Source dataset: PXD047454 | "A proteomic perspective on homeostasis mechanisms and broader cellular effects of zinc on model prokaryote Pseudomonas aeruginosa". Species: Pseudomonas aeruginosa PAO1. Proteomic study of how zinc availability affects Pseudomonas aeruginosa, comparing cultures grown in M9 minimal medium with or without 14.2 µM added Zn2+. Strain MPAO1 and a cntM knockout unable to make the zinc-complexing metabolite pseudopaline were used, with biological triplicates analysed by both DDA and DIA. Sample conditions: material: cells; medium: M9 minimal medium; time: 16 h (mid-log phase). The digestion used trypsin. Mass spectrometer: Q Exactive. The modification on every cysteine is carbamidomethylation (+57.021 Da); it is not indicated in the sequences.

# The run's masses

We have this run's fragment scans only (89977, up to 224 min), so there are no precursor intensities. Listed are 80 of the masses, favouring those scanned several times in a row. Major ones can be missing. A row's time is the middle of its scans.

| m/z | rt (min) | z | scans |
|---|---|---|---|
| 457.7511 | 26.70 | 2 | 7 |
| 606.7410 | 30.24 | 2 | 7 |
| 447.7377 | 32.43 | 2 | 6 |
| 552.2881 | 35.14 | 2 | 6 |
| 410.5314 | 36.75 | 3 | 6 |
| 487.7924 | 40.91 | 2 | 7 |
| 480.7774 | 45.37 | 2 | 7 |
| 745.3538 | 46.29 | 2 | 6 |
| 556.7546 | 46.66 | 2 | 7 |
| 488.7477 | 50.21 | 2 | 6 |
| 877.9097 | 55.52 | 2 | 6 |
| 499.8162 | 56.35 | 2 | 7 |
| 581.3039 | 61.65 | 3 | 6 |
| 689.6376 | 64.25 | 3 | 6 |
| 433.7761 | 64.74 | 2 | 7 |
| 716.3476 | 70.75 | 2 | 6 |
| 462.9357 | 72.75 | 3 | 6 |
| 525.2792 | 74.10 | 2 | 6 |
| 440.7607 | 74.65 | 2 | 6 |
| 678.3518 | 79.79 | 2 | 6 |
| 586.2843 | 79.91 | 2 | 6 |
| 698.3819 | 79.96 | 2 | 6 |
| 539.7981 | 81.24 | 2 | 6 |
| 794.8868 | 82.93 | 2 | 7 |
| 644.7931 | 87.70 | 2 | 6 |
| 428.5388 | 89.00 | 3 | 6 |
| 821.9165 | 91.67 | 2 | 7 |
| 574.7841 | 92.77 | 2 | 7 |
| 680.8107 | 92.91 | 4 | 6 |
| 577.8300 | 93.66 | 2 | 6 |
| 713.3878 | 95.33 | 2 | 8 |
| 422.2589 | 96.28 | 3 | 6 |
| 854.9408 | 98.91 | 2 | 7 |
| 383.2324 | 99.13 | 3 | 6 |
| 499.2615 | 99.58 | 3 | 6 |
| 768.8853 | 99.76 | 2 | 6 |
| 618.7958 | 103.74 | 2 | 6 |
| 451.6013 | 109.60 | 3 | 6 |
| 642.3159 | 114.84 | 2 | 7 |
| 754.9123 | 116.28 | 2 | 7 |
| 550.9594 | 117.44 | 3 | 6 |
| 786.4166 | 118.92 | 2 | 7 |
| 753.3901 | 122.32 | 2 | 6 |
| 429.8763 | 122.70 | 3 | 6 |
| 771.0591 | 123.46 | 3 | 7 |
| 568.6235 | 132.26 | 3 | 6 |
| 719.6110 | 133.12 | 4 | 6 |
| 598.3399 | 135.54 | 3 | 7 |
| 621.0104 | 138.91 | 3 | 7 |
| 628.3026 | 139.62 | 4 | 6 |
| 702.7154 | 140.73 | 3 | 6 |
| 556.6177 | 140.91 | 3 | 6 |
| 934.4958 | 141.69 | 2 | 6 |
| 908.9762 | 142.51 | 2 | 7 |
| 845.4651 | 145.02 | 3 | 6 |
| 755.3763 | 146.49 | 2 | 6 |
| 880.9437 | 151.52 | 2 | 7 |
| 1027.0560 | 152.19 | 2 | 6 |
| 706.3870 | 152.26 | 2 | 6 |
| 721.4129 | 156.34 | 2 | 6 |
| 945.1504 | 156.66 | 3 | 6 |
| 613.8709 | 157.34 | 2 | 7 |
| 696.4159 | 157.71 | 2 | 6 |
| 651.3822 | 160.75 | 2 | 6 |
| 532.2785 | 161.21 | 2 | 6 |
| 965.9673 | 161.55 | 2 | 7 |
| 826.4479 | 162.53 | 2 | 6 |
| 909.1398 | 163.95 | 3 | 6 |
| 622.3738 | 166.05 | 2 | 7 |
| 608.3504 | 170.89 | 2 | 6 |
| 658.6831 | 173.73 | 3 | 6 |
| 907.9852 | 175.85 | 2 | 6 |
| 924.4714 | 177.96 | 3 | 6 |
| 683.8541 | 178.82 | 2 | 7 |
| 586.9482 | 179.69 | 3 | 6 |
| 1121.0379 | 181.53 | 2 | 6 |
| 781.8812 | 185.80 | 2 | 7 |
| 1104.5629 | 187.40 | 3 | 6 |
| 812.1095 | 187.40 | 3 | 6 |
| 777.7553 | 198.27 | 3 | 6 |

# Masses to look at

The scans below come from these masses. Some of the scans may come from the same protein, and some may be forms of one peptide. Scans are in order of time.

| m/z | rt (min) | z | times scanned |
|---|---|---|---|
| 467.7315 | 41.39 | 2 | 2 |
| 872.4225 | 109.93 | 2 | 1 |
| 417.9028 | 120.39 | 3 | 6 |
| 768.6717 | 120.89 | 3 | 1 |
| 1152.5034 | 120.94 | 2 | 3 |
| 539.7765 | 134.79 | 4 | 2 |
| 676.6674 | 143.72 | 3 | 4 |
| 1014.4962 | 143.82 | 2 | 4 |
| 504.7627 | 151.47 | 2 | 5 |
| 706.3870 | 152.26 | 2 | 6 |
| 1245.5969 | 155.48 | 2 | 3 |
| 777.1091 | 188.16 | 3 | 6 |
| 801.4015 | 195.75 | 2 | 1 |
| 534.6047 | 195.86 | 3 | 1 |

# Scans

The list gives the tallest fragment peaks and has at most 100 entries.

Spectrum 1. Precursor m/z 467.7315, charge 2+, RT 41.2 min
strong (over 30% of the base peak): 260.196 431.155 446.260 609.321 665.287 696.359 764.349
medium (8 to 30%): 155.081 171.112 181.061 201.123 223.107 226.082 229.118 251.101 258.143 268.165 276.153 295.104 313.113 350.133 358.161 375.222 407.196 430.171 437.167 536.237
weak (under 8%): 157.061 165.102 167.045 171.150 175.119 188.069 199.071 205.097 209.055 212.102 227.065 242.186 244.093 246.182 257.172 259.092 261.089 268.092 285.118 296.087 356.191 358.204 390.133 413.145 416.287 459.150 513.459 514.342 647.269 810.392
Labelled peaks:
276.153,y2 +EK
407.196,y3 +M
536.237,y4 +E
665.287,y5 +E
764.349,y6 +V
171.112,b2 +AV
258.143,y2-H2O
647.269,y5-H2O
242.186,a3
358.161,internal VEE
390.133,internal EEM
Proposed sequence: AVVEEMEK
ID confidence: secure
Protein: DNA gyrase subunit A (gyrA, P48372)

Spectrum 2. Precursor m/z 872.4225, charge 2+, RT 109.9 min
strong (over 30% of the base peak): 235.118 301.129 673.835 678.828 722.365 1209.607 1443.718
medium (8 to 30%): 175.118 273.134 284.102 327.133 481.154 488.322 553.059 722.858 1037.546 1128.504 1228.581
Labelled peaks:
175.118,y1 +R
488.322,y4 +TIV
1209.607,y11
673.835,y12++ +H
1443.718,y13 +P
722.365,y13++
301.129,b2 +YH
273.134,a2
235.118,internal HP
Proposed sequence: YHPHGDTAVYDTIVR
ID confidence: probable
Protein: DNA gyrase subunit A (gyrA, P48372)

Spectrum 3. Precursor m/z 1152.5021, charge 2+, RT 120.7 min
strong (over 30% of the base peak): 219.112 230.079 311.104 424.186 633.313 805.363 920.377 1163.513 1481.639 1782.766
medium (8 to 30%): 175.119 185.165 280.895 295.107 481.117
Labelled peaks:
175.119,y1 +R
633.313,y6
805.363,y8 +GD
920.377,y9 +D
1163.513,y12 +GSV
1481.639,y15 +GNF
311.104,b2 +YM[Oxidation]
424.186,b3 +L
Proposed sequence: YM[Oxidation]LVDGQGNFGSVDGDNAAAMR
ID confidence: probable
Protein: DNA gyrase subunit A (gyrA, P48372)

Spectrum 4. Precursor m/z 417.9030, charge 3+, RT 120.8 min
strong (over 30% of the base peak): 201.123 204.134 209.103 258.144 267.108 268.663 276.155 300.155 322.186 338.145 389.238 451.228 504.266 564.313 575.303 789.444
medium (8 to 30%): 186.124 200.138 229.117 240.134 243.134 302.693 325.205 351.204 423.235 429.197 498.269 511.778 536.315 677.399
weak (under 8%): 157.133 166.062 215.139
Labelled peaks:
276.155,y2 +EK
389.238,y3 +L
504.266,y4 +D
575.303,y5 +A
322.186,b3 +LAH
451.228,b4 +E
564.313,b5 +L
677.399,b6 +L
258.144,y2-H2O
157.133,a2
423.235,a4
536.315,a5
201.123,internal DL-CO
209.103,internal AH
215.139,internal EL-CO
229.117,internal DL
243.134,internal EL
267.108,internal HE
300.155,internal LAD
338.145,internal AHE
429.197,internal ADLE
Proposed sequence: LAHELLADLEK
ID confidence: secure
Protein: DNA gyrase subunit A (gyrA, P48372)

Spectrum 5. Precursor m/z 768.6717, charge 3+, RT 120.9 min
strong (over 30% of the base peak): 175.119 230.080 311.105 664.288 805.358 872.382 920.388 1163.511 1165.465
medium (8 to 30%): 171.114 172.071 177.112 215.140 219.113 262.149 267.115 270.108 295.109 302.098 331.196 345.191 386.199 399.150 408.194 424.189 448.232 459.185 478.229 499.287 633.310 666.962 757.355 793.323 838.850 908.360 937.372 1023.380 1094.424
Same neutral mass as scan 3, at another charge and at about the same time. The peaks in common include scan 3's b2, b3, y1, y6, y8, y9 and y12.
Labelled peaks:
175.119,y1 +R
448.232,y4 +AAM
633.310,y6 +NA
805.358,y8 +GD
920.388,y9 +D
1163.511,y12 +GSV
311.105,b2 +YM[Oxidation]
424.189,b3 +L
Proposed sequence: YM[Oxidation]LVDGQGNFGSVDGDNAAAMR
ID confidence: probable
Protein: DNA gyrase subunit A (gyrA, P48372)

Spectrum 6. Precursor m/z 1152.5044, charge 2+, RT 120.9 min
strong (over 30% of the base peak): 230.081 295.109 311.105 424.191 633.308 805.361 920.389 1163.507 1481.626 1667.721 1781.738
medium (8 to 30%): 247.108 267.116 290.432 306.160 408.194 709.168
The same neutral mass as scan 5, at another charge and at about the same time. Shared peaks include scan 5's b2, b3, y6, y8, y9 and y12.
Labelled peaks:
306.160,y2 +MR
633.308,y6
805.361,y8 +GD
920.389,y9 +D
1163.507,y12 +GSV
1481.626,y15 +GNF
1781.738,y18 +DGQ
311.105,b2 +YM[Oxidation]
424.191,b3 +L
247.108,b2-CH4SO
Proposed sequence: YM[Oxidation]LVDGQGNFGSVDGDNAAAMR
ID confidence: probable
Protein: DNA gyrase subunit A (gyrA, P48372)

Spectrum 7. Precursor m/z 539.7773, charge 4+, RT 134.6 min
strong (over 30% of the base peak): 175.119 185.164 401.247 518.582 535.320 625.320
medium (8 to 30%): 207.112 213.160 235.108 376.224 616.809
Labelled peaks:
535.320,y4
625.320,y10++
213.160,b2 +VL
376.224,b3 +Y
616.809,y10-NH3++
185.164,a2
207.112,internal YA-CO
235.108,internal YA
Proposed sequence: VLYAMSELGNDWNKPYKK
ID confidence: uncertain
Protein: DNA gyrase subunit A (gyrA, P48372), if the peptide is right

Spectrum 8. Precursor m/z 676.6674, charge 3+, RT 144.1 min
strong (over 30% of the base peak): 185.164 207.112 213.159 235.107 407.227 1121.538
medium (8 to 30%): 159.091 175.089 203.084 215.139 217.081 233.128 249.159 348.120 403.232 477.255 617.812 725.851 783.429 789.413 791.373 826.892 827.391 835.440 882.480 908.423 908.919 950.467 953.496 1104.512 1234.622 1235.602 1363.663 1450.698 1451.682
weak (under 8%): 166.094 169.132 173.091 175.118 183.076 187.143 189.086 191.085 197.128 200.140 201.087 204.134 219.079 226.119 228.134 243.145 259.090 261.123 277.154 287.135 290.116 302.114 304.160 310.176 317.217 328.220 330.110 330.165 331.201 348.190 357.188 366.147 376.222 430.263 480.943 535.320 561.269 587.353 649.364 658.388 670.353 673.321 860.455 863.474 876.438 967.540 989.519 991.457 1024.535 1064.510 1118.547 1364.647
Labelled peaks:
310.176,y2 +YK
407.227,y3 +P
535.320,y4 +K
649.364,y5 +N
835.440,y6 +W
950.467,y7 +D
1064.510,y8 +N
1121.538,y9 +G
561.269,y9++
1234.622,y10 +L
617.812,y10++
1363.663,y11 +E
1450.698,y12 +S
725.851,y12++
791.373,y13++ +M
826.892,y14++ +A
908.423,y15++ +Y
213.159,b2 +VL
376.222,b3 +Y
1104.512,y9-NH3
673.321,y11-H2O++
185.164,a2
175.089,internal AM-CO
189.086,internal SE-CO
191.085,internal MS-CO
203.084,internal AM
207.112,internal YA-CO
217.081,internal SE
219.079,internal MS
233.128,internal PY-CO
235.107,internal YA
243.145,internal NK
249.159,internal LY-CO
261.123,internal PY
277.154,internal LY
290.116,internal AMS
302.114,internal DW
330.110,internal MSE-H2O
330.165,internal SEL
348.120,internal MSE
348.190,internal LYA
366.147,internal YAM
159.091,immonium W
827.391,y14++ iso1
908.919,y15++ iso1
Proposed sequence: VLYAMSELGNDWNKPYK
ID confidence: secure
Protein: DNA gyrase subunit A (gyrA, P48372)

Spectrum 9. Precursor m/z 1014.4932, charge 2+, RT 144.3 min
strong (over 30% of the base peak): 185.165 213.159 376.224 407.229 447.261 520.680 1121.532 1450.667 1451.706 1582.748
The same neutral mass as scan 8, at another charge and at about the same time. Shared peaks include that scan's b2, b3, y3, y9 and y12.
Labelled peaks:
407.229,y3 +PYK
1121.532,y9
1450.667,y12 +SEL
213.159,b2 +VL
376.224,b3 +Y
447.261,b4 +A
185.165,a2
Proposed sequence: VLYAMSELGNDWNKPYK
ID confidence: probable
Protein: DNA gyrase subunit A (gyrA, P48372)

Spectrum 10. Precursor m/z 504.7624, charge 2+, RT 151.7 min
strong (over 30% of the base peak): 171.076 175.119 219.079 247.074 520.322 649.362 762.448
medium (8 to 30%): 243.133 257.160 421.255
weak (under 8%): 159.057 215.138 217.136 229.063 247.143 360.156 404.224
Labelled peaks:
175.119,y1 +R
421.255,y3 +FV
520.322,y4 +V
649.362,y5 +E
762.448,y6 +L
247.074,b2 +DM
360.156,b3 +L
257.160,y2-NH3
404.224,y3-NH3
229.063,b2-H2O
219.079,a2
215.138,internal LE-CO
243.133,internal LE
247.143,internal VF
Proposed sequence: DMLEVFVR
ID confidence: secure
Protein: DNA gyrase subunit A (gyrA, P48372)

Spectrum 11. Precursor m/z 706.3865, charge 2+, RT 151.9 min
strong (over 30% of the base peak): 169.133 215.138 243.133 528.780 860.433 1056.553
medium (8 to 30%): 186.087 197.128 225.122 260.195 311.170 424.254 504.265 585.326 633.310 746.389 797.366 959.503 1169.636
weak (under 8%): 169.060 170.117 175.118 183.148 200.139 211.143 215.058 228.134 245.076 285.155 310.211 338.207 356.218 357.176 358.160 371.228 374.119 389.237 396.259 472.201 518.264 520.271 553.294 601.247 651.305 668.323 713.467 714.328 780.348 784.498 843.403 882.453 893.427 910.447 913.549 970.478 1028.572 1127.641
Labelled peaks:
260.195,y2 +LK
389.237,y3 +E
504.265,y4 +D
633.310,y5 +E
746.389,y6 +I
860.433,y7 +N
959.503,y8 +V
1056.553,y9 +P
528.780,y9++
1169.636,y10 +L
585.326,y10++
243.133,b2 +EI
356.218,b3 +L
371.228,y3-H2O
843.403,y7-NH3
520.271,y9-NH3++
225.122,b2-H2O
338.207,b3-H2O
215.138,a2
169.133,internal PV-CO
183.148,internal LP-CO
197.128,internal PV
200.139,internal NI-CO
211.143,internal LP
228.134,internal NI
245.076,internal ED
310.211,internal LPV
311.170,internal PVN
357.176,internal NIE
358.160,internal IED
374.119,internal EDE
424.254,internal LPVN
472.201,internal NIED
553.294,internal PVNIE
668.323,internal PVNIED
Proposed sequence: EILPVNIEDELK
ID confidence: secure
Protein: DNA gyrase subunit A (gyrA, P48372)

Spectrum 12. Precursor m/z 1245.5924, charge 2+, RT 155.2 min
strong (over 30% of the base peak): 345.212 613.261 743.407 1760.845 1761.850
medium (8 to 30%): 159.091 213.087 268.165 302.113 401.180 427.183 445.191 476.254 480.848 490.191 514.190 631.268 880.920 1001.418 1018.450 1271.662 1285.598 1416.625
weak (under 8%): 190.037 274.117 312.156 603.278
Labelled peaks:
345.212,y3 +PTK
476.254,y4 +M
743.407,y7 +PAV
1271.662,y12
1760.845,y16
880.920,y16++
445.191,b4
631.268,b5 +W
213.087,b2-H2O
312.156,b3-H2O
427.183,b4-H2O
613.261,b5-H2O
603.278,a5
268.165,internal PAV
274.117,internal DW-CO
302.113,internal DW
401.180,internal VDW
490.191,internal PNYD
159.091,immonium W
1761.850,y16 iso1
Proposed sequence: ETVDWVPNYDGTEQIPAVMPTK
ID confidence: probable
Protein: DNA gyrase subunit A (gyrA, P48372)

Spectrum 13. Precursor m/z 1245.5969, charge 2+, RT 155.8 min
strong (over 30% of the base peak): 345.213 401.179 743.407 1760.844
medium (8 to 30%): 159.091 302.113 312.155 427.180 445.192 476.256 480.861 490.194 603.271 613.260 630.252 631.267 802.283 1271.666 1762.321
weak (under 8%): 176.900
The same precursor as scan 12. Shared peaks include that scan's b4, b5, y3, y4, y7, y12 and y16.
Labelled peaks:
345.213,y3 +PTK
476.256,y4 +M
743.407,y7 +PAV
1271.666,y12
1760.844,y16
445.192,b4
631.267,b5 +W
312.155,b3-H2O
427.180,b4-H2O
613.260,b5-H2O
302.113,internal DW
401.179,internal VDW
490.194,internal PNYD
159.091,immonium W
Proposed sequence: ETVDWVPNYDGTEQIPAVMPTK
ID confidence: probable
Protein: DNA gyrase subunit A (gyrA, P48372)

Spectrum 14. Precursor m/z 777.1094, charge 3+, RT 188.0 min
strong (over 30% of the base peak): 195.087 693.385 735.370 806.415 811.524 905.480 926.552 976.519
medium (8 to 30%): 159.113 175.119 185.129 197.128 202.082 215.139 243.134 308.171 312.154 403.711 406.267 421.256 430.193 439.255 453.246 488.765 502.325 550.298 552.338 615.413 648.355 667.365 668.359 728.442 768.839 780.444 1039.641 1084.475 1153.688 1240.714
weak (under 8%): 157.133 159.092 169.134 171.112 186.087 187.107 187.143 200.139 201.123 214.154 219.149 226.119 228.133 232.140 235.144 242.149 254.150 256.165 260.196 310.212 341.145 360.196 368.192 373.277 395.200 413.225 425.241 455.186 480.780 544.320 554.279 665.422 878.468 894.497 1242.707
Labelled peaks:
260.196,y2 +IK
373.277,y3 +L
187.143,y3++
502.325,y4 +E
615.413,y5 +I
811.524,y7 +PV
406.267,y7++
926.552,y8 +D
1039.641,y9 +I
1153.688,y10 +N
1240.714,y11 +S
195.087,b2 +GH
308.171,b3 +I
421.256,b4 +L
550.298,b5 +E
735.370,b7 +GQ
368.192,b7++
806.415,b8 +A
403.711,b8++
905.480,b9 +V
453.246,b9++
976.519,b10 +A
488.765,b10++
395.200,b8-NH3++
693.385,b14-H2O++
157.133,internal AL-CO
169.134,internal PV-CO
171.112,internal AV
185.129,internal AL
186.087,internal GQ
197.128,internal PV
200.139,internal NI-CO
201.123,internal LS
202.082,internal SN
215.139,internal LE-CO
228.133,internal NI
242.149,internal AVA
243.134,internal LE
310.212,internal PVI
312.154,internal DPV
425.241,internal IDPV
430.193,internal SNID
439.255,internal PVIE
552.338,internal PVIEL
665.422,internal PVIELI
Proposed sequence: GHILEGQAVALSNIDPVIELIK
ID confidence: secure
Protein: DNA gyrase subunit A (gyrA, P48372)

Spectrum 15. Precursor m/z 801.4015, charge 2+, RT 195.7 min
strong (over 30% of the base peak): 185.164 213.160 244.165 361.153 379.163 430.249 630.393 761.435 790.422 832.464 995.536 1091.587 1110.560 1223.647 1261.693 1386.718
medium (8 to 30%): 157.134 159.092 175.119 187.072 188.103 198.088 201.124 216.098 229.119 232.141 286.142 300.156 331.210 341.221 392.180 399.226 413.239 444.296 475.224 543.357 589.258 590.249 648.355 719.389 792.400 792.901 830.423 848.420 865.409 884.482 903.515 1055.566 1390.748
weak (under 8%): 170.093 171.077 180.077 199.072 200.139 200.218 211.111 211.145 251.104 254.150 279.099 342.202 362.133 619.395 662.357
Labelled peaks:
175.119,y1 +R
232.141,y2 +G
331.210,y3 +V
444.296,y4 +I
543.357,y5 +V
630.393,y6 +S
761.435,y7 +M
832.464,y8 +A
995.536,y9 +Y
1110.560,y10 +D
1223.647,y11 +L
1386.718,y12 +Y
216.098,b2 +QS
379.163,b3 +Y
198.088,b2-H2O
199.072,b2-NH3
361.153,b3-H2O
362.133,b3-NH3
475.224,b4-NH3
589.258,b5-H2O
590.249,b5-NH3
188.103,a2
792.400,precursor-H2O++
792.901,precursor-NH3++
201.124,internal LD-CO
229.119,internal LD
251.104,internal SY
279.099,internal DY
392.180,internal YLD
Proposed sequence: QSYLDYAMSVIVGR
ID confidence: secure
Protein: DNA gyrase subunit A (gyrA, P48372)
Likely interfering peptide: LVEGISTLAAAFWPK, charge 2, m/z 801.95; its peaks: b2 213.160, y2 244.165, b3 342.202, b4 399.226, y3 430.249, y5 648.355, y6 719.389, y7 790.422, y8 903.515, y10 1091.587, y12 1261.693

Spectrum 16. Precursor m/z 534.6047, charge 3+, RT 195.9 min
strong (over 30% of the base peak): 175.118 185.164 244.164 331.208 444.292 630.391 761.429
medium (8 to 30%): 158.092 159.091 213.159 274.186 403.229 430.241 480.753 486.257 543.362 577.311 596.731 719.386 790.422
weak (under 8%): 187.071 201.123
Same neutral mass as scan 15, in a different charge state and at about the same time. Shared peaks include scan 15's y1, y3, y4, y5, y6 and y7.
Labelled peaks:
175.118,y1 +R
331.208,y3 +VG
444.292,y4 +I
543.362,y5 +V
630.391,y6 +S
761.429,y7 +M
158.092,y1-NH3
Proposed sequence: QSYLDYAMSVIVGR
ID confidence: probable
Protein: DNA gyrase subunit A (gyrA, P48372)
Likely interfering peptide: LVEGISTLAAAFWPK, charge 3, m/z 534.97; its peaks: b2 213.159, y2 244.164, y3 430.241, y4 577.311, y6 719.386, y7 790.422

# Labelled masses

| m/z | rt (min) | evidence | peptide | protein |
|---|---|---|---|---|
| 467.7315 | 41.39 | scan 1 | AVVEEMEK | gyrA |
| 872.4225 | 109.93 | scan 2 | YHPHGDTAVYDTIVR | gyrA |
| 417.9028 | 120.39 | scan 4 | LAHELLADLEK | gyrA |
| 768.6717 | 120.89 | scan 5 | YM[Oxidation]LVDGQGNFGSVDGDNAAAMR | gyrA |
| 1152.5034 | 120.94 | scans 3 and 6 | YM[Oxidation]LVDGQGNFGSVDGDNAAAMR | gyrA |
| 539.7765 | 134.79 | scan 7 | VLYAMSELGNDWNKPYKK (uncertain) | gyrA, if the peptide is right |
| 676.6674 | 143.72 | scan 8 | VLYAMSELGNDWNKPYK | gyrA |
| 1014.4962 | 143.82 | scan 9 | VLYAMSELGNDWNKPYK | gyrA |
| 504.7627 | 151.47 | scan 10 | DMLEVFVR | gyrA |
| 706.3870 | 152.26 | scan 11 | EILPVNIEDELK | gyrA |
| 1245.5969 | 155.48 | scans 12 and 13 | ETVDWVPNYDGTEQIPAVMPTK | gyrA |
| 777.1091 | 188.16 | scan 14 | GHILEGQAVALSNIDPVIELIK | gyrA |
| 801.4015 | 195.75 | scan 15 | QSYLDYAMSVIVGR | gyrA |
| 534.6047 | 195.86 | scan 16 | QSYLDYAMSVIVGR | gyrA |

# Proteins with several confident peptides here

- Scans 1, 2, 3, 4, 5, 6, 8, 9, 10, 11, 12, 13, 14, 15 and 16: 10 peptides of DNA gyrase subunit A (gyrA, P48372). These scans cover residues 7-32, 48-64, 77-91, 100-121, 130-162, 246-253, 350-357 and 378-399 of its 923 residues. Scan 7 may belong here too.